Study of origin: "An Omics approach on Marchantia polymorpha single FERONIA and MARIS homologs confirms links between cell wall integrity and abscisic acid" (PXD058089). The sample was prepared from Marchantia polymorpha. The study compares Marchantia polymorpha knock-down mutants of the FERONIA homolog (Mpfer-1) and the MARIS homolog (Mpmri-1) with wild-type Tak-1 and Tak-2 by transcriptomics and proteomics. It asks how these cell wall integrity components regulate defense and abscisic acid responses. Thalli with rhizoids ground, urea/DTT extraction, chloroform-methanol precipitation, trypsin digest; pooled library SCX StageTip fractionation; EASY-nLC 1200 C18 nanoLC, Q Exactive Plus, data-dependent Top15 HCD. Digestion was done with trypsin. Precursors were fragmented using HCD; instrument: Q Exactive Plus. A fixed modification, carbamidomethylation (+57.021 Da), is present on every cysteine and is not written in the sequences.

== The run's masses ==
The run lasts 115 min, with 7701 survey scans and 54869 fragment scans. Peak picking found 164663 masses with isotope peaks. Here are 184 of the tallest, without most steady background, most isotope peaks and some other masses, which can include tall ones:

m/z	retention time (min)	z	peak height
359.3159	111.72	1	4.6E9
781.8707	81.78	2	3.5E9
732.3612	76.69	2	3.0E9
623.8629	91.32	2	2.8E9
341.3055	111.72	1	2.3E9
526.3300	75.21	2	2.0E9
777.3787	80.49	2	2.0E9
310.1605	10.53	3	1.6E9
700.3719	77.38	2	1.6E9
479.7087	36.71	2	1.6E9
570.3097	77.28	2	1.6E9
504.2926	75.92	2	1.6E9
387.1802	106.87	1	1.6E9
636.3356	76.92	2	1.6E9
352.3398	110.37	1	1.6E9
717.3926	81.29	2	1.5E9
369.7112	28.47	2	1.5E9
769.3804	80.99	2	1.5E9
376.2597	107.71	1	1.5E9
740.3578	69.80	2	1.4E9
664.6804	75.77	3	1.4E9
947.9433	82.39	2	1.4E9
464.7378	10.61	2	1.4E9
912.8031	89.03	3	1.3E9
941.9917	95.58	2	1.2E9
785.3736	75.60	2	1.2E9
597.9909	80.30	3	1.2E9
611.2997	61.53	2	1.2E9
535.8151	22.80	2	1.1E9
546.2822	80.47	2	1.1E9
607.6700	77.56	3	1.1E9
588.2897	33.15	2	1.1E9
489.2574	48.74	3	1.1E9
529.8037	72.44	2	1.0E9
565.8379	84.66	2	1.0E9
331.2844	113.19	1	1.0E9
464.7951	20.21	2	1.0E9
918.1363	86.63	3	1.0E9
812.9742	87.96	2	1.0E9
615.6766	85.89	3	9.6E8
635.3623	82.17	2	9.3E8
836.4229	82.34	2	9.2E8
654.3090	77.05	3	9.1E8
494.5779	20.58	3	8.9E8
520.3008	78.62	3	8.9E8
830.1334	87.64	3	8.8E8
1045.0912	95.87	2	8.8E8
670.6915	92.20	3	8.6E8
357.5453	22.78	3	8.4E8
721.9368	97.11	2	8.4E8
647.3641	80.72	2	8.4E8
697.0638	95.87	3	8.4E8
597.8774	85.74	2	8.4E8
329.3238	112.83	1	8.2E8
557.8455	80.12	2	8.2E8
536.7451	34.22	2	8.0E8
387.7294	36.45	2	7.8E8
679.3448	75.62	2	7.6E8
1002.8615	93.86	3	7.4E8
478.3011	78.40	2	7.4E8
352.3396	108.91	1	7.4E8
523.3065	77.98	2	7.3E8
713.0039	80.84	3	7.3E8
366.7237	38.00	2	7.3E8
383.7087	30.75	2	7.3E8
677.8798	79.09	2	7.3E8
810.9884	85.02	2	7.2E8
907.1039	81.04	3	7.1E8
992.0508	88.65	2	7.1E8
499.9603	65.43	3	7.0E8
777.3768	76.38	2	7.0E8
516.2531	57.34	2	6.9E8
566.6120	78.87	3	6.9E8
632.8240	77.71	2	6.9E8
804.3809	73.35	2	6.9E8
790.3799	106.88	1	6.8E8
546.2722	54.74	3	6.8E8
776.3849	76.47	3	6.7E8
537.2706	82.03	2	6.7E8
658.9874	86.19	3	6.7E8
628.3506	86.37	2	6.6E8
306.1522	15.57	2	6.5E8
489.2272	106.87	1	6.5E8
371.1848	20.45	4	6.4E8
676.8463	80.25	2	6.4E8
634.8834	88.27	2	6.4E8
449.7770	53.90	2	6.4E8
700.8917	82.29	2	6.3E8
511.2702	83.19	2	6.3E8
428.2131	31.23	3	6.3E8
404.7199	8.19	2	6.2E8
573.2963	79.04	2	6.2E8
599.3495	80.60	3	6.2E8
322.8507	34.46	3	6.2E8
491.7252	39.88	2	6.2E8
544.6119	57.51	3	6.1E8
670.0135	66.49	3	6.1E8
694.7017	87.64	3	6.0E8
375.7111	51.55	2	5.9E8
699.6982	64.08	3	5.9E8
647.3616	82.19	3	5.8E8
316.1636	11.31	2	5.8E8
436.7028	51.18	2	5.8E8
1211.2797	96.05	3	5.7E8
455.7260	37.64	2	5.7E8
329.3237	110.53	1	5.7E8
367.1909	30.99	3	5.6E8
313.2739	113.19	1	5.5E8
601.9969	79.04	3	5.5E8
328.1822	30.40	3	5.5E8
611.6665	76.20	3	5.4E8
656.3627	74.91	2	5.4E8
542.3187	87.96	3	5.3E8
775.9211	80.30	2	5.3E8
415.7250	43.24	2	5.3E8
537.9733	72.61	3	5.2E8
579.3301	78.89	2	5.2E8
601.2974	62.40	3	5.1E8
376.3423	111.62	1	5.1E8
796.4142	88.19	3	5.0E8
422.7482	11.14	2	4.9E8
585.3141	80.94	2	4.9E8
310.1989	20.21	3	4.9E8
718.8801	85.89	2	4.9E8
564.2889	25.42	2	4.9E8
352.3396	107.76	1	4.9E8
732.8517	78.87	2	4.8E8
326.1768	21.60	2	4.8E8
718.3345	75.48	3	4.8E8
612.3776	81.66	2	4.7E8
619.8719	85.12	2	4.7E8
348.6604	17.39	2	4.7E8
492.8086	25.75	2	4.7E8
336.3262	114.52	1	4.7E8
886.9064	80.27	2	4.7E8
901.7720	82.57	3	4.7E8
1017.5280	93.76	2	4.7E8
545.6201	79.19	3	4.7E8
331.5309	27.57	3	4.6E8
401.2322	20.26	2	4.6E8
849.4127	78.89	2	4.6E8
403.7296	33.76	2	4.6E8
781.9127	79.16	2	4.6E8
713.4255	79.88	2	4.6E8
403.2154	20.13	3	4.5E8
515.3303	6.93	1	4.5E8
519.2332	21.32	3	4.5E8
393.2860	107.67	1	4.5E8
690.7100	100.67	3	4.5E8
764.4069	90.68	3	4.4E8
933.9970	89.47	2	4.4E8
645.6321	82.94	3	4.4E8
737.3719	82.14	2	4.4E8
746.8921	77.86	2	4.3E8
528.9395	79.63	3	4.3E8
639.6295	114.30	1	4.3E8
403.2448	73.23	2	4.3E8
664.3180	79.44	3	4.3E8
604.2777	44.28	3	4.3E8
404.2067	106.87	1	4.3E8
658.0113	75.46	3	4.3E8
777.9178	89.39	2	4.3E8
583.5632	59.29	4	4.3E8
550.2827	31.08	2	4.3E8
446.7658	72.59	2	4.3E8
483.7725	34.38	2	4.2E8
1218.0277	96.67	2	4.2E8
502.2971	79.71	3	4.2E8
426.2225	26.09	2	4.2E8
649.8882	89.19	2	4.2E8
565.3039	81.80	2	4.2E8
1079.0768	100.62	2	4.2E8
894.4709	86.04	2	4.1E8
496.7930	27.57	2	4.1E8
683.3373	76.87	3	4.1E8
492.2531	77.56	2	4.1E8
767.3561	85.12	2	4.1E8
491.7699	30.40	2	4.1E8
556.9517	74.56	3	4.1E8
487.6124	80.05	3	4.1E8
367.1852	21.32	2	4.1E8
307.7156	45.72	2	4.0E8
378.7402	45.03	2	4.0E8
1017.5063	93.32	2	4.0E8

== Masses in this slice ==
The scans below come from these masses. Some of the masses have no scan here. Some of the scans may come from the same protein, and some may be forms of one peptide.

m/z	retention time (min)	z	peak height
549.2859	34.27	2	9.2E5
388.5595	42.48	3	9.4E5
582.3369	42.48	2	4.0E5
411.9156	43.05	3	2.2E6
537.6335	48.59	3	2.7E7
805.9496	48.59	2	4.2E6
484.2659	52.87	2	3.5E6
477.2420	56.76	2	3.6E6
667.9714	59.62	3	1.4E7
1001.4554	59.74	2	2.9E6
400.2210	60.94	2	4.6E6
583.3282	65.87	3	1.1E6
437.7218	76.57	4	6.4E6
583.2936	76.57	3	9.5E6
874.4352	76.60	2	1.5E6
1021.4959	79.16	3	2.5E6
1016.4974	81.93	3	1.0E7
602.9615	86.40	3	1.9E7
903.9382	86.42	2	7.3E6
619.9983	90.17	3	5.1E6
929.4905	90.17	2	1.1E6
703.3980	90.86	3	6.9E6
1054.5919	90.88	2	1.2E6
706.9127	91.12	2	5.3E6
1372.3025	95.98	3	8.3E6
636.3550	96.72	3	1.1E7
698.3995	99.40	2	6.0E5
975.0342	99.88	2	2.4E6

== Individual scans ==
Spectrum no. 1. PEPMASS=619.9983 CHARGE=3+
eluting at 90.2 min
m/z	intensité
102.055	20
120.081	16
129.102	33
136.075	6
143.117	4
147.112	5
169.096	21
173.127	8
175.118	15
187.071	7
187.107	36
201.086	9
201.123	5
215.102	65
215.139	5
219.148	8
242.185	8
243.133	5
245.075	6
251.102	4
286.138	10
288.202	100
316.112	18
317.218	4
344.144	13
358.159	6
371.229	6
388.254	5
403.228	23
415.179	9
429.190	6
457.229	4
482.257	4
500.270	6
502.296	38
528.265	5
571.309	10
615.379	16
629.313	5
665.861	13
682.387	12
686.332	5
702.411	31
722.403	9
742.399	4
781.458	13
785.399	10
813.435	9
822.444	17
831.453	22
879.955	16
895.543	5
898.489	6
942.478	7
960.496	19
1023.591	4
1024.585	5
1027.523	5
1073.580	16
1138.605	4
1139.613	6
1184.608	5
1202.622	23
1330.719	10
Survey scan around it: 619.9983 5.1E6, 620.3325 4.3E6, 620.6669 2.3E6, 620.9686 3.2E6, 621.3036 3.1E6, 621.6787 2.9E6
Assignments:
| m/z | ion |
|---|---|
| 175.118 | y1 +R |
| 288.202 | y2 +L |
| 403.228 | y3 +D |
| 502.296 | y4 +V |
| 615.379 | y5 +L |
| 702.411 | y6 +S |
| 831.453 | y7 +E |
| 960.496 | y8 +E |
| 1073.580 | y9 +I |
| 1202.622 | y10 +E |
| 1330.719 | y11 +K |
| 665.861 | y11(2+) |
| 722.403 | y12(2+) +I |
| 822.444 | y14(2+) +AE |
| 879.955 | y15(2+) +D |
| 215.102 | b2 +VD |
| 286.138 | b3 +A |
| 415.179 | b4 +E |
| 528.265 | b5 +I |
| 785.399 | b7 +KE |
| 898.489 | b8 +I |
| 1027.523 | b9 +E |
| 813.435 | y7-18 |
| 942.478 | y8-18 |
| 1184.608 | y10-18 |
| 187.107 | a2 |
| 500.270 | a5 |
| 173.127 | int SL-28 |
| 187.071 | int DA |
| 201.086 | int AE |
| 201.123 | int SL |
| 215.139 | int EI-28 |
| 242.185 | int IK |
| 243.133 | int EI |
| 316.112 | int DAE |
| 371.229 | int EIK |
| 102.055 | imm(E) |
First choice: VDAEIKEIEESLVDLR, probability 99%
Source protein: Tetratricopeptide SHNi-TPR domain-containing protein (AXG93_1520s1310, A0A176VHB6)

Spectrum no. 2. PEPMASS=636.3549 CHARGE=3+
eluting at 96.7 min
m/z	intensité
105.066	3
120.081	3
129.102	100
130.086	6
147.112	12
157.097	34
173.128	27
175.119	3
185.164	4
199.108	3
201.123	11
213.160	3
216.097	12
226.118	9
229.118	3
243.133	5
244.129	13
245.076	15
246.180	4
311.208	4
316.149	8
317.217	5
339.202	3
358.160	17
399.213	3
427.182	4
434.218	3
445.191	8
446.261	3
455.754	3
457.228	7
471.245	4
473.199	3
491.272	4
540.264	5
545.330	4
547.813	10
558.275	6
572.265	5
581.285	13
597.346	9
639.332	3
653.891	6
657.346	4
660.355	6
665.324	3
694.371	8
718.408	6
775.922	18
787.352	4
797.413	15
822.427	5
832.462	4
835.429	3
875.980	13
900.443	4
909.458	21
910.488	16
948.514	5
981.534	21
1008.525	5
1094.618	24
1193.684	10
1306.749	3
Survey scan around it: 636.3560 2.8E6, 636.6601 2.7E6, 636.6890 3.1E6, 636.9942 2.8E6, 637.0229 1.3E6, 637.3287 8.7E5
Assignments:
| m/z | ion |
|---|---|
| 147.112 | y1 +K |
| 246.180 | y2 +V |
| 317.217 | y3 +A |
| 446.261 | y4 +E |
| 545.330 | y5 +V |
| 660.355 | y6 +D |
| 797.413 | y7 +H |
| 399.213 | y7(2+) |
| 455.754 | y8(2+) +L |
| 981.534 | y9 +A |
| 491.272 | y9(2+) |
| 1094.618 | y10 +L |
| 547.813 | y10(2+) |
| 1193.684 | y11 +V |
| 597.346 | y11(2+) |
| 653.891 | y12(2+) +L |
| 718.408 | y13(2+) +E |
| 775.922 | y14(2+) +D |
| 832.462 | y15(2+) +L |
| 875.980 | y16(2+) +S |
| 157.097 | b2 +GV |
| 244.129 | b3 +S |
| 130.086 | y1-17 |
| 226.118 | b3-18 |
| 339.202 | b4-18 |
| 822.427 | b16-18(2+) |
| 129.102 | a2 |
| 173.128 | int SL-28 |
| 185.164 | int LV-28 |
| 201.123 | int SL |
| 213.160 | int LV |
| 229.118 | int LD |
| 243.133 | int EL |
| 245.076 | int DE |
| 316.149 | int SLD |
| 358.160 | int LDE |
| 445.191 | int SLDE |
| 457.228 | int DELV |
| 471.245 | int LDEL |
First choice: GVSLDELVLALHDVEAVK, probability 99%
Source protein: Uridine 5'-monophosphate synthase (AXG93_977s1020, A0A176WBH2)

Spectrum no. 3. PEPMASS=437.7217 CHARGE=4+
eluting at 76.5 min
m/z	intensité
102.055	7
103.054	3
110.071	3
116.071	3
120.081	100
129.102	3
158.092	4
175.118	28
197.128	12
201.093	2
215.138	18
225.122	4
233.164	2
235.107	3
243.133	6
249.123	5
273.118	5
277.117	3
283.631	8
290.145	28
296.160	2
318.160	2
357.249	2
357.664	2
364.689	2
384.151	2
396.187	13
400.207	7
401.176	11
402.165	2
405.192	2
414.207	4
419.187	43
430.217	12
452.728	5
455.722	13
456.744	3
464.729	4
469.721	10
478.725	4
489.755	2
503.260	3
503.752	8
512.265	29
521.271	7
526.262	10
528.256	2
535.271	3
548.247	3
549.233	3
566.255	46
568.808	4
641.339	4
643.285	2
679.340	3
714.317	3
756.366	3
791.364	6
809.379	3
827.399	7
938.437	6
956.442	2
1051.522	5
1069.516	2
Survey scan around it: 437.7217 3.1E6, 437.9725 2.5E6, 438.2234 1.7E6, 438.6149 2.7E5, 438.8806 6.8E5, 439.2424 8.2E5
Assignments:
| m/z | ion |
|---|---|
| 175.118 | y1 +R |
| 290.145 | y2 +D |
| 419.187 | y3 +E |
| 566.255 | y4 +F |
| 283.631 | y4(2+) |
| 679.340 | y5 +I |
| 243.133 | b2 +EL |
| 809.379 | b7 |
| 405.192 | b7(2+) |
| 956.442 | b8 +F |
| 478.725 | b8(2+) |
| 535.271 | b9(2+) +L |
| 158.092 | y1-17 |
| 273.118 | y2-17 |
| 401.176 | y3-18 |
| 201.093 | y3-18(2+) |
| 548.247 | y4-18 |
| 549.233 | y4-17 |
| 225.122 | b2-18 |
| 296.160 | b3-18 |
| 791.364 | b7-18 |
| 396.187 | b7-18(2+) |
| 938.437 | b8-18 |
| 469.721 | b8-18(2+) |
| 1051.522 | b9-18 |
| 526.262 | b9-18(2+) |
| 102.055 | a1 |
| 215.138 | a2 |
| 249.123 | int FE-28 |
| 277.117 | int FE |
| 528.256 | int KHDF |
| 110.071 | imm(H) |
| 120.081 | imm(F) |
First choice: ELADKHDFLIFEDR, probability 99%
Source protein: Uridine 5'-monophosphate synthase (AXG93_977s1020, A0A176WBH2)

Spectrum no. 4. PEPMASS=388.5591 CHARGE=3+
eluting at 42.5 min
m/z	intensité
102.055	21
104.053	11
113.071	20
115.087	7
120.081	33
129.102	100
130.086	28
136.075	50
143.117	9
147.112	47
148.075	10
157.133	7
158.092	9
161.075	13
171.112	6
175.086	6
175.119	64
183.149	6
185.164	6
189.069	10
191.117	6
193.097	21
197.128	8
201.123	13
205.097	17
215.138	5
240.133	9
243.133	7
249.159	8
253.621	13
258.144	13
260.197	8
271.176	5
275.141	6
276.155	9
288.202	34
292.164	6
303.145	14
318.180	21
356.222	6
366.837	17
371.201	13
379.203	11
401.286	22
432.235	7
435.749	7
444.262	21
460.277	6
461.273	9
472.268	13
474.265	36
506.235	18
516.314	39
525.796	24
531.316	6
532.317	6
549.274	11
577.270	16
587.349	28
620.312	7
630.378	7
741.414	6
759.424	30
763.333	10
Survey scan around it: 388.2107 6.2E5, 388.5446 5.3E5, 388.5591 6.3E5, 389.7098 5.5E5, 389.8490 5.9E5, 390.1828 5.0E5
Assignments:
| m/z | ion |
|---|---|
| 147.112 | y1 +K |
| 260.197 | y2 +L |
| 630.378 | y5 +QEL |
| 759.424 | y6 +E |
| 444.262 | y7(2+) +K |
| 525.796 | y8(2+) +Y |
| 129.102 | y1-18 |
| 130.086 | y1-17 |
| 741.414 | y6-18 |
| 435.749 | y7-17(2+) |
| 249.159 | a2 |
| 102.055 | imm(E) |
| 136.075 | imm(Y) |
First choice: LYKEQELLK, probability 95%
Source protein: Tetratricopeptide SHNi-TPR domain-containing protein (AXG93_1520s1310, A0A176VHB6)

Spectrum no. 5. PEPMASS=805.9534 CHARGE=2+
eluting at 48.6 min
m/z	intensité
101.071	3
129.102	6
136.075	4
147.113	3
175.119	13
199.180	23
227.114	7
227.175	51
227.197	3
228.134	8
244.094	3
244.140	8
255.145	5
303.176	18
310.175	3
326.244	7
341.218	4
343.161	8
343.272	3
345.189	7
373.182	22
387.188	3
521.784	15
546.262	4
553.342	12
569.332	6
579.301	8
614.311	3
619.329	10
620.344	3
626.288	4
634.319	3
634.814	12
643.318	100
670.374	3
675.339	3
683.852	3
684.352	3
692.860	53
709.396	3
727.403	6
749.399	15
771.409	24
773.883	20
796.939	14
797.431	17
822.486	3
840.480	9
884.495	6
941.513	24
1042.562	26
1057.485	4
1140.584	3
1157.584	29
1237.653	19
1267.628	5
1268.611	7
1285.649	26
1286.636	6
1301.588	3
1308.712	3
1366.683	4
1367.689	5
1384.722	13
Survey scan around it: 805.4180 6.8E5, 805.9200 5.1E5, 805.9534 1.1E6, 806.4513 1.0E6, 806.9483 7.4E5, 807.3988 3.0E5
Assignments:
| m/z | ion |
|---|---|
| 175.119 | y1 +R |
| 303.176 | y2 +Q |
| 546.262 | y4 +NE |
| 643.318 | y5 +P |
| 771.409 | y6 +K |
| 884.495 | y7 +L |
| 941.513 | y8 +G |
| 1042.562 | y9 +T |
| 521.784 | y9(2+) |
| 1157.584 | y10 +D |
| 579.301 | y10(2+) |
| 1285.649 | y11 +Q |
| 1384.722 | y12 +V |
| 692.860 | y12(2+) |
| 749.399 | y13(2+) +L |
| 227.175 | b2 +LL |
| 326.244 | b3 +V |
| 569.332 | b5 +QD |
| 670.374 | b6 +T |
| 727.403 | b7 +G |
| 840.480 | b8 +L |
| 1308.712 | b12 |
| 626.288 | y5-17 |
| 1267.628 | y11-18 |
| 1268.611 | y11-17 |
| 634.319 | y11-18(2+) |
| 634.814 | y11-17(2+) |
| 1367.689 | y12-17 |
| 683.852 | y12-18(2+) |
| 684.352 | y12-17(2+) |
| 709.396 | b7-18 |
| 199.180 | a2 |
| 796.939 | prec-18(2+) |
| 797.431 | prec-17(2+) |
| 228.134 | int VQ |
| 244.094 | int QD |
| 341.218 | int LVQ |
| 343.161 | int VQD |
| 387.188 | int DTGL |
| 101.071 | imm(Q) |
First choice: LLVQDTGLKPNEQR, probability 90%
Source protein: BAG domain-containing protein (AXG93_4295s1410, A0A176WDI6)

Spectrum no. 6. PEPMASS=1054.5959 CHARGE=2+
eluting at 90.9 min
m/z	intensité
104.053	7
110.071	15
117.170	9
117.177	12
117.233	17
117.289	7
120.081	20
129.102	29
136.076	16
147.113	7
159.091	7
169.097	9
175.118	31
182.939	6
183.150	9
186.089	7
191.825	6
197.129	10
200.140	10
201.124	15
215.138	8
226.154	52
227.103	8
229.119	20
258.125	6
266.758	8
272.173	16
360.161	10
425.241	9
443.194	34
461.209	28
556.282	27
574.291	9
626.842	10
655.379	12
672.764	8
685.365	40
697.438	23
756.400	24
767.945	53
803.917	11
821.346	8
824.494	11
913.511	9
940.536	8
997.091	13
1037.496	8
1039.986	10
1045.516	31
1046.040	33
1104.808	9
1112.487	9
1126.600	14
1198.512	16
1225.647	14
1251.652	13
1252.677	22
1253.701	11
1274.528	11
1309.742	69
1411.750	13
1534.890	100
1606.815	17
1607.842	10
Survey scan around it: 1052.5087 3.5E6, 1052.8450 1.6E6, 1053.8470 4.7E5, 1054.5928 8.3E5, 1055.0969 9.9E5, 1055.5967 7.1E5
Assignments:
| m/z | ion |
|---|---|
| 175.118 | y1 +R |
| 272.173 | y2 +P |
| 697.438 | y6 |
| 913.511 | y8 +TD |
| 1309.742 | y12 |
| 655.379 | y12(2+) |
| 1534.890 | y14 +PK |
| 767.945 | y14(2+) |
| 824.494 | y15(2+) +L |
| 940.536 | y17(2+) +MT |
| 997.091 | y18(2+) +L |
| 229.119 | b2 +DL |
| 360.161 | b3 +M |
| 461.209 | b4 +T |
| 574.291 | b5 +L |
| 1411.750 | b13 |
| 443.194 | b4-18 |
| 556.282 | b5-18 |
| 201.124 | a2 |
| 197.129 | int TL-18 |
| 215.138 | int TL |
| 226.154 | int PK |
| 104.053 | imm(M) |
First choice: DLMTLPKPLSVTDLALQPR, probability 99%
Source protein: a variant or close relative of Arogenate dehydratase (AXG93_1217s1500, A0A176VSX7)

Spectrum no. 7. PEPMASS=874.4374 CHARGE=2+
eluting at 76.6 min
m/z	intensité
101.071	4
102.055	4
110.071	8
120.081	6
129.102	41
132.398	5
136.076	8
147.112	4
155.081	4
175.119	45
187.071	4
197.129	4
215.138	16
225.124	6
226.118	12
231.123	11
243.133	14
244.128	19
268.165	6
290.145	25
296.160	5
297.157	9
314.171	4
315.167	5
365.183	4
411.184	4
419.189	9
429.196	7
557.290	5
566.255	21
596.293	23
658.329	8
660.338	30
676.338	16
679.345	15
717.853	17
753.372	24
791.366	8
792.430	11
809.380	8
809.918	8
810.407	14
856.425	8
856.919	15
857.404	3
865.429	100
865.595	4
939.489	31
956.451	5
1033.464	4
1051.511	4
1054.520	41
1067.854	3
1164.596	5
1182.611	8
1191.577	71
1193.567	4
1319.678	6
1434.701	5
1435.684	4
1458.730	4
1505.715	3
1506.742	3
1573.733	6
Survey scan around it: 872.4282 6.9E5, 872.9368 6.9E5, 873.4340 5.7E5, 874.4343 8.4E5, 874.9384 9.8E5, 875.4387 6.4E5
Same neutral mass as scan 3, at another charge and at about the same time. Recurring here: that scan's b2, b7, b8, y1, y2, y3, y4 and y5.
Assignments:
| m/z | ion |
|---|---|
| 175.119 | y1 +R |
| 290.145 | y2 +D |
| 419.189 | y3 +E |
| 566.255 | y4 +F |
| 679.345 | y5 +I |
| 792.430 | y6 +L |
| 939.489 | y7 +F |
| 1054.520 | y8 +D |
| 1191.577 | y9 +H |
| 596.293 | y9(2+) |
| 1319.678 | y10 +K |
| 660.338 | y10(2+) |
| 1434.701 | y11 +D |
| 717.853 | y11(2+) |
| 1505.715 | y12 +A |
| 753.372 | y12(2+) |
| 809.918 | y13(2+) +L |
| 243.133 | b2 +EL |
| 314.171 | b3 +A |
| 429.196 | b4 +D |
| 557.290 | b5 +K |
| 809.380 | b7 +HD |
| 956.451 | b8 +F |
| 1182.611 | b10 +LI |
| 1458.730 | b12 +FE |
| 1573.733 | b13 +D |
| 225.124 | b2-18 |
| 296.160 | b3-18 |
| 411.184 | b4-18 |
| 676.338 | b6-18 |
| 791.366 | b7-18 |
| 1051.511 | b9-18 |
| 1164.596 | b10-18 |
| 102.055 | a1 |
| 215.138 | a2 |
| 865.429 | prec-18(2+) |
| 187.071 | int AD |
| 244.128 | int DK |
| 315.167 | int ADK |
| 110.071 | imm(H) |
| 120.081 | imm(F) |
First choice: ELADKHDFLIFEDR, probability 99%
Source protein: Uridine 5'-monophosphate synthase (AXG93_977s1020, A0A176WBH2)

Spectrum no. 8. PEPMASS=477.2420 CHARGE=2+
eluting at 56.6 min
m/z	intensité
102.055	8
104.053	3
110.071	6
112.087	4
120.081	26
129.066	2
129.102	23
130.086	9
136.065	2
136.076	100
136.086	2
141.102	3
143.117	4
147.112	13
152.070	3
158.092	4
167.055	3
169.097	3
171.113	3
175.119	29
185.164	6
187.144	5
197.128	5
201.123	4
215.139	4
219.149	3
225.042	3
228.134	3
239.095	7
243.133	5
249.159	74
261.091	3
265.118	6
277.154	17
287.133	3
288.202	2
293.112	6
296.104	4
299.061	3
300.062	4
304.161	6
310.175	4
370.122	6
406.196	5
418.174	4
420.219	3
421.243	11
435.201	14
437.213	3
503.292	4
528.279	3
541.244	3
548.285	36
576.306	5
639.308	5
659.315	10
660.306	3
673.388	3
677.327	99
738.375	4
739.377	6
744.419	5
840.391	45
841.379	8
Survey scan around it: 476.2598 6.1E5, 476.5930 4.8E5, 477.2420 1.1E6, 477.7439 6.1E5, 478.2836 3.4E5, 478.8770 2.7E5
Assignments:
| m/z | ion |
|---|---|
| 175.119 | y1 +R |
| 304.161 | y2 +E |
| 435.201 | y3 +M |
| 548.285 | y4 +L |
| 677.327 | y5 +E |
| 840.391 | y6 +Y |
| 277.154 | b2 +LY |
| 406.196 | b3 +E |
| 158.092 | y1-17 |
| 287.133 | y2-17 |
| 418.174 | y3-17 |
| 659.315 | y5-18 |
| 660.306 | y5-17 |
| 249.159 | a2 |
| 215.139 | int EL-28 |
| 243.133 | int EL |
| 261.091 | int ME |
| 265.118 | int YE-28 |
| 293.112 | int YE |
| 102.055 | imm(E) |
| 104.053 | imm(M) |
| 112.087 | imm(R-17) |
| 136.076 | imm(Y) |
First choice: LYELMER, probability 99%
Source protein: Uridine 5'-monophosphate synthase (AXG93_977s1020, A0A176WBH2)

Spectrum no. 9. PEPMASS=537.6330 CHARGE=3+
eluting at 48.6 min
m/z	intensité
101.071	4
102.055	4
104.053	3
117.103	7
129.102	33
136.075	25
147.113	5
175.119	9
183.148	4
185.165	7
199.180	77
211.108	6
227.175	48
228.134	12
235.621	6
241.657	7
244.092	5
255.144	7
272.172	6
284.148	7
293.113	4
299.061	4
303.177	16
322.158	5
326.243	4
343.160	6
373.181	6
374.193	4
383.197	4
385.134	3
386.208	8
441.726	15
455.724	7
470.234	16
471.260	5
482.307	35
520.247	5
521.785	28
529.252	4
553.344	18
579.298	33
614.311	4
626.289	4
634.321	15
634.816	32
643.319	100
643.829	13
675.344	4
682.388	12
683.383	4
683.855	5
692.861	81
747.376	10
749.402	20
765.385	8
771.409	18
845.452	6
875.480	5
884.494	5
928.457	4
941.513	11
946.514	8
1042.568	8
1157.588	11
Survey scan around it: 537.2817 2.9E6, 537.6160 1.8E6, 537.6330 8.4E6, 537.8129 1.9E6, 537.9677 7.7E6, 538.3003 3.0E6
Same neutral mass as scan 5, in a different charge state and at about the same time. The peaks in common include scan 5's y7, y8, y9, y9(2+), y10, y10(2+), y12(2+) and y13(2+).
Assignments:
| m/z | ion |
|---|---|
| 175.119 | y1 +R |
| 303.177 | y2 +Q |
| 643.319 | y5 +PNE |
| 322.158 | y5(2+) |
| 771.409 | y6 +K |
| 386.208 | y6(2+) |
| 884.494 | y7 +L |
| 941.513 | y8 +G |
| 471.260 | y8(2+) |
| 1042.568 | y9 +T |
| 521.785 | y9(2+) |
| 1157.588 | y10 +D |
| 579.298 | y10(2+) |
| 692.861 | y12(2+) +VQ |
| 749.402 | y13(2+) +L |
| 227.175 | b2 +LL |
| 326.243 | b3 +V |
| 626.289 | y5-17 |
| 634.321 | y11-18(2+) |
| 634.816 | y11-17(2+) |
| 683.855 | y12-18(2+) |
| 199.180 | a2 |
| 228.134 | int VQ |
| 244.092 | int QD |
| 343.160 | int VQD |
| 101.071 | imm(Q) |
| 102.055 | imm(E) |
First choice: LLVQDTGLKPNEQR, probability 99%
Source protein: BAG domain-containing protein (AXG93_4295s1410, A0A176WDI6)
Further peaks fit a co-eluting peptide: SREPPPTYEAPLPR/3 at m/z 537.28, with y2 272.172, b3 373.181, b4 470.234, y4 482.307, y5 553.344, y6 682.388, b7 765.385, y7 845.452

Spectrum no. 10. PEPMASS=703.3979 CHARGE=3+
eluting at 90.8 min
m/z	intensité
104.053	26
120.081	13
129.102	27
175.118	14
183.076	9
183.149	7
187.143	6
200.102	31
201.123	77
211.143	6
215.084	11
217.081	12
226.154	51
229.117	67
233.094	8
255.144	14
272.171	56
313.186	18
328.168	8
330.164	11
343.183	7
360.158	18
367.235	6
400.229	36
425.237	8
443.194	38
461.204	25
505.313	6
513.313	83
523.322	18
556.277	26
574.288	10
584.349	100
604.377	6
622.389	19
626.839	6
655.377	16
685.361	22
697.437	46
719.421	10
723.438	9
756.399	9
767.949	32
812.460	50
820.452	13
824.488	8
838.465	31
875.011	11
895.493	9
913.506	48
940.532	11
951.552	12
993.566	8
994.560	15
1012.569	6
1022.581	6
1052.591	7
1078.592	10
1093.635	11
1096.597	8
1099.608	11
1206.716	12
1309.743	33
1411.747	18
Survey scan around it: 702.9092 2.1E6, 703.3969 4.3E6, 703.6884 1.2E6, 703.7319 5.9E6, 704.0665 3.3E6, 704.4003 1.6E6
The same neutral mass as scan 6, at another charge and at about the same time. The peaks in common include scan 6's y2, y6, y8, y12, y12(2+), y14(2+), y15(2+) and y17(2+).
Assignments:
| m/z | ion |
|---|---|
| 175.118 | y1 +R |
| 272.171 | y2 +P |
| 400.229 | y3 +Q |
| 513.313 | y4 +L |
| 584.349 | y5 +A |
| 697.437 | y6 +L |
| 812.460 | y7 +D |
| 913.506 | y8 +T |
| 1012.569 | y9 +V |
| 1099.608 | y10 +S |
| 1309.743 | y12 +PL |
| 655.377 | y12(2+) |
| 719.421 | y13(2+) +K |
| 767.949 | y14(2+) +P |
| 824.488 | y15(2+) +L |
| 875.011 | y16(2+) +T |
| 940.532 | y17(2+) +M |
| 229.117 | b2 +DL |
| 360.158 | b3 +M |
| 461.204 | b4 +T |
| 574.288 | b5 +L |
| 1096.597 | b10 |
| 1411.747 | b13 +VTD |
| 255.144 | y2-17 |
| 895.493 | y8-18 |
| 994.560 | y9-18 |
| 443.194 | b4-18 |
| 556.277 | b5-18 |
| 1078.592 | b10-18 |
| 201.123 | a2 |
| 183.149 | int LP-28 |
| 211.143 | int LP |
| 215.084 | int MT-18 |
| 217.081 | int TD |
| 226.154 | int PK |
| 233.094 | int MT |
| 313.186 | int ALQ |
| 330.164 | int TDL |
| 523.322 | int PKPLS |
| 622.389 | int PKPLSV |
| 104.053 | imm(M) |
First choice: DLMTLPKPLSVTDLALQPR, probability 99%
Source protein: a variant or close relative of Arogenate dehydratase (AXG93_1217s1500, A0A176VSX7)

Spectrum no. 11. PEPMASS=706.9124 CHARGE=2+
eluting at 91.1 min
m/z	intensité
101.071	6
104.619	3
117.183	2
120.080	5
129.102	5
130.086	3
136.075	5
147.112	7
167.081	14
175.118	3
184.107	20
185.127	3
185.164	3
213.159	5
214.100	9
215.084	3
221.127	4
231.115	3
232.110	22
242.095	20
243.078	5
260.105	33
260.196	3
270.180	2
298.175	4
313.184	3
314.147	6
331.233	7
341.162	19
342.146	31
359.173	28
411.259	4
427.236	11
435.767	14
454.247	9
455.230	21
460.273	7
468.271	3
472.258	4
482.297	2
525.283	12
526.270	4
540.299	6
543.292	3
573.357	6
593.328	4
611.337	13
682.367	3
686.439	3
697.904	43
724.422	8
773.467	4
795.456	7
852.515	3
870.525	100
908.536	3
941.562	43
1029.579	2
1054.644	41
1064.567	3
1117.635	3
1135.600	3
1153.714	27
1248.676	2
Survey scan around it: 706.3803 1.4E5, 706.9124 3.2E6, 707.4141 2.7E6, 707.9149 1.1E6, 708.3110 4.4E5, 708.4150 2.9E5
Assignments:
| m/z | ion |
|---|---|
| 147.112 | y1 +K |
| 260.196 | y2 +L |
| 331.233 | y3 +A |
| 460.273 | y4 +E |
| 573.357 | y5 +L |
| 686.439 | y6 +L |
| 773.467 | y7 +S |
| 870.525 | y8 +P |
| 435.767 | y8(2+) |
| 941.562 | y9 +A |
| 1054.644 | y10 +L |
| 1153.714 | y11 +V |
| 260.105 | b2 +QM |
| 359.173 | b3 +V |
| 472.258 | b4 +L |
| 543.292 | b5 +A |
| 129.102 | y1-18 |
| 130.086 | y1-17 |
| 852.515 | y8-18 |
| 242.095 | b2-18 |
| 243.078 | b2-17 |
| 341.162 | b3-18 |
| 342.146 | b3-17 |
| 454.247 | b4-18 |
| 455.230 | b4-17 |
| 525.283 | b5-18 |
| 526.270 | b5-17 |
| 1064.567 | b10-18 |
| 101.071 | a1 |
| 232.110 | a2 |
| 697.904 | prec-18(2+) |
| 185.127 | int LA |
| 185.164 | int VL-28 |
| 213.159 | int VL |
| 231.115 | int MV |
| 298.175 | int PSL |
| 411.259 | int PSLL |
| 540.299 | int PSLLE |
| 611.337 | int PSLLEA |
First choice: QMVLAPSLLEALK, probability 99%
Source protein: Tetratricopeptide SHNi-TPR domain-containing protein (AXG93_1520s1310, A0A176VHB6)

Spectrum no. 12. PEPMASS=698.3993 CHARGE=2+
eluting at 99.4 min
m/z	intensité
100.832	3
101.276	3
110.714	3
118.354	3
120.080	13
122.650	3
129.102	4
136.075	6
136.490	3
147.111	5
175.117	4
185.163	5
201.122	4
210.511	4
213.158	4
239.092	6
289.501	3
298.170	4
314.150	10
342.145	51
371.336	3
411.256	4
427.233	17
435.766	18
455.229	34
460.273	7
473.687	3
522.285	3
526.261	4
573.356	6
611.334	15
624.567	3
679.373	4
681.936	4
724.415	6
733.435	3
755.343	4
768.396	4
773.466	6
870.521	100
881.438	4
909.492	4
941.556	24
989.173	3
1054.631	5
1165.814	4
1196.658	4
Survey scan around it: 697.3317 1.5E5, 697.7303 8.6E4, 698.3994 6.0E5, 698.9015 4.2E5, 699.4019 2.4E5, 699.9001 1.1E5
Against scan 11, this peptide measures about 17.03 Da lighter. The peaks in common include that scan's y1, y4, y5, y7, y8, y8(2+), y9 and y10. Moved by the same mass: scan 11's b3 to 342.145, b4 to 455.229, b5 to 526.261.
Assignments:
| m/z | ion |
|---|---|
| 147.111 | y1 +K |
| 460.273 | y4 +EAL |
| 573.356 | y5 +L |
| 773.466 | y7 +SL |
| 870.521 | y8 +P |
| 435.766 | y8(2+) |
| 941.556 | y9 +A |
| 1054.631 | y10 +L |
| 342.145 | b3 +(-17.03)-QMV |
| 455.229 | b4 +L |
| 526.261 | b5 +A |
| 129.102 | y1-18 |
| 314.150 | a3 |
| 427.233 | a4 |
| 185.163 | int VL-28 |
| 201.122 | int SL |
| 213.158 | int VL |
| 411.256 | int PSLL |
| 611.334 | int PSLLEA |
First choice: (-17.03)-QMVLAPSLLEALK, probability 99%
Source protein: Tetratricopeptide SHNi-TPR domain-containing protein (AXG93_1520s1310, A0A176VHB6)

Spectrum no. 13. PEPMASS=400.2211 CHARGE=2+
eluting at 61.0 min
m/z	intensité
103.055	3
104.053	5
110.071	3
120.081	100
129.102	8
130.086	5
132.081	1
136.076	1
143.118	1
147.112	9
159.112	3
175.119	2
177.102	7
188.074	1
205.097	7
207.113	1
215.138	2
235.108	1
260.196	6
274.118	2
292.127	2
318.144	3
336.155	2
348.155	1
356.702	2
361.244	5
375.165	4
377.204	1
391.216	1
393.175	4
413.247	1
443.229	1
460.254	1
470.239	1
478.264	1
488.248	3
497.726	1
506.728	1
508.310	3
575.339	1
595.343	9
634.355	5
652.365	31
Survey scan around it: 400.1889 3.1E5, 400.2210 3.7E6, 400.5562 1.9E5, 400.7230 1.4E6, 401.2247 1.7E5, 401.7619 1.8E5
Assignments:
| m/z | ion |
|---|---|
| 147.112 | y1 +K |
| 260.196 | y2 +L |
| 361.244 | y3 +T |
| 508.310 | y4 +F |
| 595.343 | y5 +S |
| 652.365 | y6 +G |
| 205.097 | b2 +FG |
| 292.127 | b3 +S |
| 129.102 | y1-18 |
| 130.086 | y1-17 |
| 634.355 | y6-18 |
| 274.118 | b3-18 |
| 177.102 | a2 |
| 391.216 | prec-18(2+) |
| 207.113 | int SF-28 |
| 215.138 | int TL |
| 235.108 | int SF |
| 318.144 | int SFT-18 |
| 336.155 | int SFT |
| 393.175 | int GSFT |
| 120.081 | imm(F) |
First choice: FGSFTLK, probability 99%
Source protein: Uridine 5'-monophosphate synthase (AXG93_977s1020, A0A176WBH2)

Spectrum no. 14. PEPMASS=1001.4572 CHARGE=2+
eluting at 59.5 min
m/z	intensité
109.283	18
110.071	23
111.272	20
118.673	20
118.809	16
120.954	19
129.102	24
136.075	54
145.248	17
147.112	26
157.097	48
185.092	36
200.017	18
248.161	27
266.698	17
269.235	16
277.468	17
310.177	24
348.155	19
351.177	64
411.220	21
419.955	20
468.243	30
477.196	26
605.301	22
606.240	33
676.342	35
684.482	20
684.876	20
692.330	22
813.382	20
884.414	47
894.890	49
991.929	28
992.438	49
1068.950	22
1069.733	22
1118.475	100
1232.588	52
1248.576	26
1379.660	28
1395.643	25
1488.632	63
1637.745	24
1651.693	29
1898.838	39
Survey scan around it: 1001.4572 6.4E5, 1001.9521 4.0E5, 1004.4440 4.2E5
Assignments:
| m/z | ion |
|---|---|
| 147.112 | y1 +K |
| 310.177 | y2 +Y |
| 1118.475 | y9 |
| 1488.632 | y13 |
| 1651.693 | y14 +Y |
| 894.890 | y15(2+) +H |
| 351.177 | b3 +VNH |
| 813.382 | b7 |
| 884.414 | b8 +A |
| 129.102 | y1-18 |
| 992.438 | prec-18(2+) |
| 411.220 | int ELAP |
| 110.071 | imm(H) |
| 136.075 | imm(Y) |
First choice: VNHYGELAPECASTYYK, probability 90%
Source protein: Tetratricopeptide SHNi-TPR domain-containing protein (AXG93_1520s1310, A0A176VHB6)

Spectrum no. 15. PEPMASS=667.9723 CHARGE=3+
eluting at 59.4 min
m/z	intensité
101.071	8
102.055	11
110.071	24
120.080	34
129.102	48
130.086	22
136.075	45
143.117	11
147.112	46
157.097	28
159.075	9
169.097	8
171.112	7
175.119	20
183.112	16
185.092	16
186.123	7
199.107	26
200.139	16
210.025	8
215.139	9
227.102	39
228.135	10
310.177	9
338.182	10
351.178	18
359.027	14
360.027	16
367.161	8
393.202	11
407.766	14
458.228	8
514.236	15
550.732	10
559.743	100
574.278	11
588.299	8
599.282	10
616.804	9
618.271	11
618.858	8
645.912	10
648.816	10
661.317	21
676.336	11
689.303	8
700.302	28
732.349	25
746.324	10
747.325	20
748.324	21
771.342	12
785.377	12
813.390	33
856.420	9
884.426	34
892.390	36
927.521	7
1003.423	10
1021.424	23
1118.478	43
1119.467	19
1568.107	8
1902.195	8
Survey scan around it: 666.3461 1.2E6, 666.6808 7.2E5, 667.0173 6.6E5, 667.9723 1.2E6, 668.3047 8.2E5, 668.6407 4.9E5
The same neutral mass as scan 14, in a different charge state and at about the same time. Shared peaks include scan 14's b3, b7, b8, y1, y2 and y9.
Assignments:
| m/z | ion |
|---|---|
| 147.112 | y1 +K |
| 310.177 | y2 +Y |
| 574.278 | y4 +TY |
| 661.317 | y5 +S |
| 732.349 | y6 +A |
| 892.390 | y7 +C |
| 1021.424 | y8 +E |
| 1118.478 | y9 +P |
| 559.743 | y9(2+) |
| 351.178 | b3 +VNH |
| 514.236 | b4 +Y |
| 700.302 | b6 +GE |
| 813.390 | b7 +L |
| 884.426 | b8 +A |
| 129.102 | y1-18 |
| 130.086 | y1-17 |
| 1003.423 | y8-18 |
| 550.732 | y9-18(2+) |
| 186.123 | a2 |
| 159.075 | int AS |
| 169.097 | int AP |
| 199.107 | int PE-28 |
| 227.102 | int PE |
| 102.055 | imm(E) |
| 110.071 | imm(H) |
| 136.075 | imm(Y) |
First choice: VNHYGELAPECASTYYK, probability 99%
Source protein: Tetratricopeptide SHNi-TPR domain-containing protein (AXG93_1520s1310, A0A176VHB6)

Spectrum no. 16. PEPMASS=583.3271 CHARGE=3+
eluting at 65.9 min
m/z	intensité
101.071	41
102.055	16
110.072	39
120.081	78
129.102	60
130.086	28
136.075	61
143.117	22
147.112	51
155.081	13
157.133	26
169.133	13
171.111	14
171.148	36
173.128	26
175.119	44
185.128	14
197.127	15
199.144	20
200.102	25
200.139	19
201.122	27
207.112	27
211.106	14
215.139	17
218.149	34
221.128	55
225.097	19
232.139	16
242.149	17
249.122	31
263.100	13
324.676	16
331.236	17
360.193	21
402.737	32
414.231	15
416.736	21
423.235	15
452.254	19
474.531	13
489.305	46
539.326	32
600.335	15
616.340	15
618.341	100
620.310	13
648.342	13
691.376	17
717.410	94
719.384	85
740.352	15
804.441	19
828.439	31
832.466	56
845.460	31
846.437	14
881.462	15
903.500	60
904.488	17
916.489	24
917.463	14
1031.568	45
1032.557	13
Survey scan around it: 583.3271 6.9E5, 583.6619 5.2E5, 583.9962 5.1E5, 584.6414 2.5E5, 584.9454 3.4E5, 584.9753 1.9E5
Assignments:
| m/z | ion |
|---|---|
| 147.112 | y1 +K |
| 218.149 | y2 +A |
| 331.236 | y3 +L |
| 489.305 | y5 +GT |
| 618.341 | y6 +E |
| 717.410 | y7 +V |
| 845.460 | y8 +Q |
| 199.144 | b2 +VV |
| 423.235 | b4 +SH |
| 648.342 | b6 +PQ |
| 324.676 | b6(2+) |
| 719.384 | b7 +A |
| 360.193 | b7(2+) |
| 832.466 | b8 +L |
| 416.736 | b8(2+) |
| 903.500 | b9 +A |
| 452.254 | b9(2+) |
| 1031.568 | b10 +Q |
| 129.102 | y1-18 |
| 130.086 | y1-17 |
| 200.139 | y2-18 |
| 201.122 | y2-17 |
| 600.335 | y6-18 |
| 828.439 | y8-17 |
| 414.231 | y8-18(2+) |
| 171.148 | a2 |
| 157.133 | int AL-28 |
| 185.128 | int AL |
| 197.127 | int TL-18 |
| 200.102 | int QA |
| 215.139 | int TL |
| 225.097 | int SH |
| 101.071 | imm(Q) |
| 102.055 | imm(E) |
| 110.072 | imm(H) |
First choice: VVSHPQALAQVEGTLAK, probability 99%
Source protein: Arogenate dehydratase (AXG93_1217s1500, A0A176VSX7)

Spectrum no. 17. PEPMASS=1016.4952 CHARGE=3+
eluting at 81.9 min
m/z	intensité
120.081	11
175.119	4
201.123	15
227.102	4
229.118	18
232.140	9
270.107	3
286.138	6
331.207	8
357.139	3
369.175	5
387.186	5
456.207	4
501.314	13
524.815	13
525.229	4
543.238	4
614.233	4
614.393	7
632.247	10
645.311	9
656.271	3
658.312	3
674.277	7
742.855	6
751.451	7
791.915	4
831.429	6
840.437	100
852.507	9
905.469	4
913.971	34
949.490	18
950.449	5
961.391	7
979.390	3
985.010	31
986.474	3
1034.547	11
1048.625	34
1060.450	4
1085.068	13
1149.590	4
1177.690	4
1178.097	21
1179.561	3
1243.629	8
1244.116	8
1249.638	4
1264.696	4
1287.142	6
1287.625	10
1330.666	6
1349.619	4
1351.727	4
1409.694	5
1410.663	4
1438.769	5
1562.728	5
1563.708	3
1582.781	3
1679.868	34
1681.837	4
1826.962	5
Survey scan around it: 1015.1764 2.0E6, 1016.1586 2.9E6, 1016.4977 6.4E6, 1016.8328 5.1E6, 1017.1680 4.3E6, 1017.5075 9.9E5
Assignments:
| m/z | ion |
|---|---|
| 175.119 | y1 +R |
| 232.140 | y2 +G |
| 331.207 | y3 +V |
| 501.314 | y5 +GI |
| 614.393 | y6 +L |
| 751.451 | y7 +H |
| 852.507 | y8 +T |
| 1048.625 | y10 +PV |
| 524.815 | y10(2+) |
| 1264.696 | y12 +SE |
| 1351.727 | y13 +S |
| 1438.769 | y14 +S |
| 791.915 | y16(2+) +GS |
| 1679.868 | y17 +P |
| 840.437 | y17(2+) |
| 1826.962 | y18 +F |
| 913.971 | y18(2+) |
| 949.490 | y19(2+) +A |
| 985.010 | y20(2+) +A |
| 1034.547 | y21(2+) +V |
| 1085.068 | y22(2+) +T |
| 1149.590 | y23(2+) +E |
| 1178.097 | y24(2+) +G |
| 1243.629 | y25(2+) +M |
| 1287.142 | y26(2+) +S |
| 1330.666 | y27(2+) +S |
| 1409.694 | y29(2+) +GT |
| 229.118 | b2 +VE |
| 286.138 | b3 +G |
| 387.186 | b4 +T |
| 979.390 | b10 |
| 831.429 | y17-18(2+) |
| 905.469 | y18-17(2+) |
| 369.175 | b4-18 |
| 456.207 | b5-18 |
| 543.238 | b6-18 |
| 674.277 | b7-18 |
| 961.391 | b10-18 |
| 1060.450 | b11-18 |
| 1349.619 | b14-18 |
| 201.123 | a2 |
| 227.102 | int EP |
| 120.081 | imm(F) |
First choice: VEGTSSMGETVAAFPGSSSSEPVTHLGIVGR picked at isotope +1, probability 99%
Source protein: Tetratricopeptide SHNi-TPR domain-containing protein (AXG93_1520s1310, A0A176VHB6)

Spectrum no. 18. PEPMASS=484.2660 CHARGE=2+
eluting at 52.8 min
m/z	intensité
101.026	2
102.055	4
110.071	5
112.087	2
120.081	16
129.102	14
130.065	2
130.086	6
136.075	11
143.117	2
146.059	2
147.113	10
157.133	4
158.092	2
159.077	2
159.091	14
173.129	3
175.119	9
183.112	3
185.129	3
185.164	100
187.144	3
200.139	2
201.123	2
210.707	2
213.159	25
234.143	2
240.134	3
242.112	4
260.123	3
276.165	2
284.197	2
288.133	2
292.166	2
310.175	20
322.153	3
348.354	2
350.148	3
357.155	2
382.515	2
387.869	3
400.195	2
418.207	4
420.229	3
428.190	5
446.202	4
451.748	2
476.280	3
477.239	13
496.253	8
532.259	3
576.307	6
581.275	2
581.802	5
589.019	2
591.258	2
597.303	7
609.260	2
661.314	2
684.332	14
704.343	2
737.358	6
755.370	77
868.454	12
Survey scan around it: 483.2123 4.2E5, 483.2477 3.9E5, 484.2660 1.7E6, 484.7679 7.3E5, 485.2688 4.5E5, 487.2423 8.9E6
Assignments:
| m/z | ion |
|---|---|
| 147.113 | y1 +K |
| 310.175 | y2 +Y |
| 496.253 | y3 +W |
| 597.303 | y4 +T |
| 684.332 | y5 +S |
| 755.370 | y6 +A |
| 868.454 | y7 +I |
| 213.159 | b2 +VI |
| 284.197 | b3 +A |
| 129.102 | y1-18 |
| 130.086 | y1-17 |
| 292.166 | y2-18 |
| 737.358 | y6-18 |
| 185.164 | a2 |
| 157.133 | int IA-28 |
| 159.077 | int AS |
| 185.129 | int IA |
| 242.112 | int AST-18 |
| 260.123 | int AST |
| 288.133 | int TW |
| 322.153 | int WY-28 |
| 350.148 | int WY |
| 446.202 | int ASTW |
| 136.075 | imm(Y) |
| 159.091 | imm(W) |
First choice: VIASTWYK, probability 99%
Source protein: Tetratricopeptide SHNi-TPR domain-containing protein (AXG93_1520s1310, A0A176VHB6)

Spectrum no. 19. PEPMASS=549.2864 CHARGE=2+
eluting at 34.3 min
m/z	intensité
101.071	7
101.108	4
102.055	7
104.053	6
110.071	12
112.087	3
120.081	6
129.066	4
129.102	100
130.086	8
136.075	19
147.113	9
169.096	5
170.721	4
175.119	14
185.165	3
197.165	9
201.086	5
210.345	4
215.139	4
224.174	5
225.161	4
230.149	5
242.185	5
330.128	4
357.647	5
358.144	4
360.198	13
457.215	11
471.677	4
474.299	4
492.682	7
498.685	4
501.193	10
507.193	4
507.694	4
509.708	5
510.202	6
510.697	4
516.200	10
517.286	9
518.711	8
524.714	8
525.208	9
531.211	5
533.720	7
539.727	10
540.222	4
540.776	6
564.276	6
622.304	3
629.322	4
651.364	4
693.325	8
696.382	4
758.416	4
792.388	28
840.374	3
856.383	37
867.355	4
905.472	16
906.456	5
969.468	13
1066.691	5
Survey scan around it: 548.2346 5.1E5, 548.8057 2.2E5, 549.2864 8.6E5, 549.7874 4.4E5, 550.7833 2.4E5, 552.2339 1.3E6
Assignments:
| m/z | ion |
|---|---|
| 175.119 | y1 +R |
| 564.276 | y4 +LM(+15.99)E |
| 693.325 | y5 +E |
| 856.383 | y6 +Y |
| 969.468 | y7 +L |
| 242.185 | b2 +KL |
| 629.322 | y5-64 |
| 792.388 | y6-64 |
| 905.472 | y7-64 |
| 224.174 | b2-18 |
| 225.161 | b2-17 |
| 101.108 | a1 |
| 517.286 | prec-64(2+) |
| 540.776 | prec-17(2+) |
| 102.055 | imm(E) |
| 104.053 | imm(M) |
| 112.087 | imm(R-17) |
| 136.075 | imm(Y) |
First choice: KLYELM(+15.99)ER, probability 99%
Source protein: Uridine 5'-monophosphate synthase (AXG93_977s1020, A0A176WBH2)

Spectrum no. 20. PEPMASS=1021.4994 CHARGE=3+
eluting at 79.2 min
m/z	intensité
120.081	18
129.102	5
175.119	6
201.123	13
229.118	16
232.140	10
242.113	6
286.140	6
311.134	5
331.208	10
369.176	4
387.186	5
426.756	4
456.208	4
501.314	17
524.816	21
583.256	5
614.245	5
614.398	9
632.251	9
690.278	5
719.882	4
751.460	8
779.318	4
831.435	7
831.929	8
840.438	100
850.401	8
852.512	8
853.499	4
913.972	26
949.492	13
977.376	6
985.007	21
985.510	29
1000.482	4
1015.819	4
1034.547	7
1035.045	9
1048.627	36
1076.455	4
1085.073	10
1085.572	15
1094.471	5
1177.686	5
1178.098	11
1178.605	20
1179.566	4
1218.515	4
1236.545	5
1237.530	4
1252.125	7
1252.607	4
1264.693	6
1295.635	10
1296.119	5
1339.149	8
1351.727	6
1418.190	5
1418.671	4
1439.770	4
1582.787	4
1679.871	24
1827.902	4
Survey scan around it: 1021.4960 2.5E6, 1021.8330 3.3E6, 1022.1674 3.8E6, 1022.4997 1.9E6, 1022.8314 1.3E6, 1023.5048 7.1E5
Assignments:
| m/z | ion |
|---|---|
| 175.119 | y1 +R |
| 232.140 | y2 +G |
| 331.208 | y3 +V |
| 501.314 | y5 +GI |
| 614.398 | y6 +L |
| 751.460 | y7 +H |
| 852.512 | y8 +T |
| 426.756 | y8(2+) |
| 1048.627 | y10 +PV |
| 524.816 | y10(2+) |
| 1264.693 | y12 +SE |
| 1351.727 | y13 +S |
| 719.882 | y14(2+) +S |
| 1679.871 | y17 +PGS |
| 840.438 | y17(2+) |
| 913.972 | y18(2+) +F |
| 949.492 | y19(2+) +A |
| 985.007 | y20(2+) +A |
| 1034.547 | y21(2+) +V |
| 1085.073 | y22(2+) +T |
| 1178.098 | y24(2+) +GE |
| 229.118 | b2 +VE |
| 286.140 | b3 +G |
| 387.186 | b4 +T |
| 1094.471 | b11 |
| 1236.545 | b13 +AA |
| 831.435 | y17-18(2+) |
| 831.929 | y17-17(2+) |
| 369.176 | b4-18 |
| 456.208 | b5-18 |
| 690.278 | b7-18 |
| 977.376 | b10-18 |
| 1076.455 | b11-18 |
| 1218.515 | b13-18 |
| 201.123 | a2 |
| 1015.819 | prec-17(3+) |
| 242.113 | int PGS |
| 120.081 | imm(F) |
| 985.510 | y20(2+) 13C |
| 1035.045 | y21(2+) 13C |
| 1085.572 | y22(2+) 13C |
| 1178.605 | y24(2+) 13C |
First choice: VEGTSSM(+15.99)GETVAAFPGSSSSEPVTHLGIVGR, probability 99%
Source protein: Tetratricopeptide SHNi-TPR domain-containing protein (AXG93_1520s1310, A0A176VHB6)

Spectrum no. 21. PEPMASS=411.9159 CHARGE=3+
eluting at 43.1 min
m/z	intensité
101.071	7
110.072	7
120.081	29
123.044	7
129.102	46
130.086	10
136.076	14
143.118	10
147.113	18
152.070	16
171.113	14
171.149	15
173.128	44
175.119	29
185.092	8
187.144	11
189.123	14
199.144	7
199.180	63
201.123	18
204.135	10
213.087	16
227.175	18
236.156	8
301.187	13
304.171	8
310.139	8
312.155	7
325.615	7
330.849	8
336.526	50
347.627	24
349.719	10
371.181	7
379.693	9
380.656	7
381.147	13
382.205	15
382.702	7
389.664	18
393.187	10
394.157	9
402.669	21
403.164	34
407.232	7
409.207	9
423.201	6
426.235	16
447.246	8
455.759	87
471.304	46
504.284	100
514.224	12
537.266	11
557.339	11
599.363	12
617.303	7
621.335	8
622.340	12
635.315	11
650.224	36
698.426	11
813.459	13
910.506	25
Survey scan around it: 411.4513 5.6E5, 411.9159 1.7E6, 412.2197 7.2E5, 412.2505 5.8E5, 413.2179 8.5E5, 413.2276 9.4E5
Assignments:
| m/z | ion |
|---|---|
| 175.119 | y1 +R |
| 471.304 | y4 +PAK |
| 236.156 | y4(2+) |
| 599.363 | y5 +Q |
| 698.426 | y6 +V |
| 349.719 | y6(2+) |
| 813.459 | y7 +D |
| 407.232 | y7(2+) |
| 910.506 | y8 +P |
| 455.759 | y8(2+) |
| 504.284 | y9(2+) +P |
| 336.526 | y9(3+) |
| 227.175 | b2 +LL |
| 447.246 | y8-17(2+) |
| 199.180 | a2 |
| 310.139 | int PPD |
| 312.155 | int PDV |
| 409.207 | int PPDV |
| 537.266 | int PPDVQ |
| 101.071 | imm(Q) |
First choice: LLPPDVQPAKR, probability 99%
Source protein: Tetratricopeptide SHNi-TPR domain-containing protein (AXG93_1520s1310, A0A176VHB6)

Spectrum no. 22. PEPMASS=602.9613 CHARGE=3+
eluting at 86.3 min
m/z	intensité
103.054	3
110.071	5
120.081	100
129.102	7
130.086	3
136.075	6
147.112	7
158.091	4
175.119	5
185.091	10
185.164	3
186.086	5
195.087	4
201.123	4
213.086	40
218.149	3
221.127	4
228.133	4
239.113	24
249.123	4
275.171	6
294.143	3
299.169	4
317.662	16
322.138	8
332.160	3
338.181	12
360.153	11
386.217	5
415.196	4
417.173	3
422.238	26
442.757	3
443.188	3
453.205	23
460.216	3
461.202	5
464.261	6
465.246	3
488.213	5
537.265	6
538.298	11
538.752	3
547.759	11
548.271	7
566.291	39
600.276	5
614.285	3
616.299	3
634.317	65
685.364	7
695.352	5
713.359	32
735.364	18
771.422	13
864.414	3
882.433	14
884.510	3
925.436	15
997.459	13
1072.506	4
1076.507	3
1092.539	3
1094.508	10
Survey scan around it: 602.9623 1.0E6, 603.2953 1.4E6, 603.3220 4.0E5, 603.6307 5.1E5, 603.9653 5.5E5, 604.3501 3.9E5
Assignments:
| m/z | ion |
|---|---|
| 147.112 | y1 +K |
| 218.149 | y2 +A |
| 275.171 | y3 +G |
| 422.238 | y4 +F |
| 537.265 | y5 +D |
| 634.317 | y6 +P |
| 317.662 | y6(2+) |
| 735.364 | y7 +T |
| 882.433 | y8 +F |
| 997.459 | y9 +D |
| 1094.508 | y10 +P |
| 547.759 | y10(2+) |
| 239.113 | b2 +TH |
| 338.181 | b3 +V |
| 453.205 | b4 +D |
| 566.291 | b5 +I |
| 713.359 | b6 +F |
| 925.436 | b8 +PD |
| 1072.506 | b9 +F |
| 129.102 | y1-18 |
| 130.086 | y1-17 |
| 201.123 | y2-17 |
| 864.414 | y8-18 |
| 1076.507 | y10-18 |
| 538.752 | y10-18(2+) |
| 695.352 | b6-18 |
| 538.298 | a5 |
| 685.364 | a6 |
| 185.091 | int PD-28 |
| 213.086 | int PD |
| 221.127 | int FT-28 |
| 249.123 | int FT |
| 360.153 | int FPD |
| 417.173 | int PDFG |
| 461.202 | int PDFT |
| 465.246 | int HVDI |
| 488.213 | int PDFGA |
| 110.071 | imm(H) |
| 120.081 | imm(F) |
First choice: THVDIFPDFTPDFGAK, probability 99%
Source protein: Uridine 5'-monophosphate synthase (AXG93_977s1020, A0A176WBH2)

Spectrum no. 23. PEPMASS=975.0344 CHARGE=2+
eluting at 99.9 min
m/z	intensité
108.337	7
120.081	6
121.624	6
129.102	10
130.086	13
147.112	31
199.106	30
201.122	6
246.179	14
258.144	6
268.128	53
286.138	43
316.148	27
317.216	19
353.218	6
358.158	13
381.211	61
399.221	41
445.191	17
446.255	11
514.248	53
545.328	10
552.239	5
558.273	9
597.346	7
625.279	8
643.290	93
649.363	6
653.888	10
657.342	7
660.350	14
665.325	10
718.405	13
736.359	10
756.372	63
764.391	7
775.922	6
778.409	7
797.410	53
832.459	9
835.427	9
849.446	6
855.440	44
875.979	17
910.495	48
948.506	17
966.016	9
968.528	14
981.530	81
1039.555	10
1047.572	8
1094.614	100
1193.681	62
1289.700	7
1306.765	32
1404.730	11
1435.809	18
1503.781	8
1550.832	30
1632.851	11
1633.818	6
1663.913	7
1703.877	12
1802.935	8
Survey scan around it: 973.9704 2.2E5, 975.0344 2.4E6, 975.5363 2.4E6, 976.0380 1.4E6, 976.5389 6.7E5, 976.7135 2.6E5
Against scan 2, the neutral mass is about 42.01 Da heavier. Shared peaks include that scan's y10, y11, y11(2+), y12(2+), y13(2+), y14(2+), y15(2+) and y16(2+). Moved by the same mass: that scan's b2 to 199.106, b3 to 286.138.
Assignments:
| m/z | ion |
|---|---|
| 147.112 | y1 +K |
| 246.179 | y2 +V |
| 317.216 | y3 +A |
| 446.255 | y4 +E |
| 545.328 | y5 +V |
| 660.350 | y6 +D |
| 797.410 | y7 +H |
| 910.495 | y8 +L |
| 981.530 | y9 +A |
| 1094.614 | y10 +L |
| 1193.681 | y11 +V |
| 597.346 | y11(2+) |
| 1306.765 | y12 +L |
| 653.888 | y12(2+) |
| 1435.809 | y13 +E |
| 718.405 | y13(2+) |
| 1550.832 | y14 +D |
| 775.922 | y14(2+) |
| 1663.913 | y15 +L |
| 832.459 | y15(2+) |
| 875.979 | y16(2+) +S |
| 199.106 | b2 +(+42.01)-GV |
| 286.138 | b3 +S |
| 399.221 | b4 +L |
| 514.248 | b5 +D |
| 643.290 | b6 +E |
| 756.372 | b7 +L |
| 855.440 | b8 +V |
| 968.528 | b9 +L |
| 1039.555 | b10 +A |
| 1289.700 | b12 +LH |
| 1404.730 | b13 +D |
| 1632.851 | b15 +VE |
| 1703.877 | b16 +A |
| 1802.935 | b17 +V |
| 129.102 | y1-18 |
| 130.086 | y1-17 |
| 268.128 | b3-18 |
| 381.211 | b4-18 |
| 625.279 | b6-18 |
| 258.144 | a3 |
| 966.016 | prec-18(2+) |
| 201.122 | int SL |
| 316.148 | int SLD |
| 358.158 | int LDE |
| 445.191 | int SLDE |
First choice: (+42.01)-GVSLDELVLALHDVEAVK, probability 99%
Source protein: Uridine 5'-monophosphate synthase (AXG93_977s1020, A0A176WBH2)

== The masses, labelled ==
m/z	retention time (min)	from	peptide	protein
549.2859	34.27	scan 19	KLYELM(+15.99)ER	Uridine 5'-monophosphate synthase (A0A176WBH2)
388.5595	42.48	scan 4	LYKEQELLK	Tetratricopeptide SHNi-TPR domain-containing protein (A0A176VHB6)
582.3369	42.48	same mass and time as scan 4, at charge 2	LYKEQELLK	Tetratricopeptide SHNi-TPR domain-containing protein (A0A176VHB6)
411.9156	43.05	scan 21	LLPPDVQPAKR	Tetratricopeptide SHNi-TPR domain-containing protein (A0A176VHB6)
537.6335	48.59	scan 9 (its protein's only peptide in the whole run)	LLVQDTGLKPNEQR	BAG domain-containing protein (A0A176WDI6) (rests on one peptide)
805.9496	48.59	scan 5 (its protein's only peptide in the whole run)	LLVQDTGLKPNEQR	BAG domain-containing protein (A0A176WDI6) (rests on one peptide)
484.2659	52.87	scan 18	VIASTWYK	Tetratricopeptide SHNi-TPR domain-containing protein (A0A176VHB6)
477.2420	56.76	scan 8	LYELMER	Uridine 5'-monophosphate synthase (A0A176WBH2)
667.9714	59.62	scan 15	VNHYGELAPECASTYYK	Tetratricopeptide SHNi-TPR domain-containing protein (A0A176VHB6)
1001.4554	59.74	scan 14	VNHYGELAPECASTYYK	Tetratricopeptide SHNi-TPR domain-containing protein (A0A176VHB6)
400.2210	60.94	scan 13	FGSFTLK	Uridine 5'-monophosphate synthase (A0A176WBH2)
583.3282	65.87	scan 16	VVSHPQALAQVEGTLAK	Arogenate dehydratase (A0A176VSX7)
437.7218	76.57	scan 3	ELADKHDFLIFEDR	Uridine 5'-monophosphate synthase (A0A176WBH2)
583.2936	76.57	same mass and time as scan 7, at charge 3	ELADKHDFLIFEDR	Uridine 5'-monophosphate synthase (A0A176WBH2)
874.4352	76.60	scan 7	ELADKHDFLIFEDR	Uridine 5'-monophosphate synthase (A0A176WBH2)
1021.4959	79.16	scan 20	VEGTSSM(+15.99)GETVAAFPGSSSSEPVTHLGIVGR	Tetratricopeptide SHNi-TPR domain-containing protein (A0A176VHB6)
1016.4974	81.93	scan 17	VEGTSSMGETVAAFPGSSSSEPVTHLGIVGR picked at isotope +1	Tetratricopeptide SHNi-TPR domain-containing protein (A0A176VHB6)
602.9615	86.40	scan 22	THVDIFPDFTPDFGAK	Uridine 5'-monophosphate synthase (A0A176WBH2)
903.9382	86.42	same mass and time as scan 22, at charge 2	THVDIFPDFTPDFGAK	Uridine 5'-monophosphate synthase (A0A176WBH2)
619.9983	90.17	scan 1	VDAEIKEIEESLVDLR	Tetratricopeptide SHNi-TPR domain-containing protein (A0A176VHB6)
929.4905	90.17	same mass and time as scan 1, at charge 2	VDAEIKEIEESLVDLR	Tetratricopeptide SHNi-TPR domain-containing protein (A0A176VHB6)
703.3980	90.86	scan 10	DLMTLPKPLSVTDLALQPR	a variant or close relative of Arogenate dehydratase (A0A176VSX7)
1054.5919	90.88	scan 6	DLMTLPKPLSVTDLALQPR	a variant or close relative of Arogenate dehydratase (A0A176VSX7)
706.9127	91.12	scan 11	QMVLAPSLLEALK	Tetratricopeptide SHNi-TPR domain-containing protein (A0A176VHB6)
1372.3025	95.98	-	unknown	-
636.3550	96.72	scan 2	GVSLDELVLALHDVEAVK	Uridine 5'-monophosphate synthase (A0A176WBH2)
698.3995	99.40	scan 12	(-17.03)-QMVLAPSLLEALK	Tetratricopeptide SHNi-TPR domain-containing protein (A0A176VHB6)
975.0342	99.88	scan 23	(+42.01)-GVSLDELVLALHDVEAVK	Uridine 5'-monophosphate synthase (A0A176WBH2)

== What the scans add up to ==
- Scans 1, 4, 11, 12, 14, 15, 17, 18, 20 and 21: 7 peptides of Tetratricopeptide SHNi-TPR domain-containing protein (AXG93_1520s1310, A0A176VHB6). These scans cover residues 64-80, 225-232, 264-272, 319-334, 342-354, 378-408 and 423-433 of its 455 residues.
- Scans 2, 3, 7, 8, 13, 19, 22 and 23: 6 peptides of Uridine 5'-monophosphate synthase (AXG93_977s1020, A0A176WBH2). These scans cover residues 2-26, 235-242, 275-290 and 293-306 of its 478 residues.
- Scans 6, 10 and 16: 2 peptides of Arogenate dehydratase (AXG93_1217s1500, A0A176VSX7) or of its close relatives.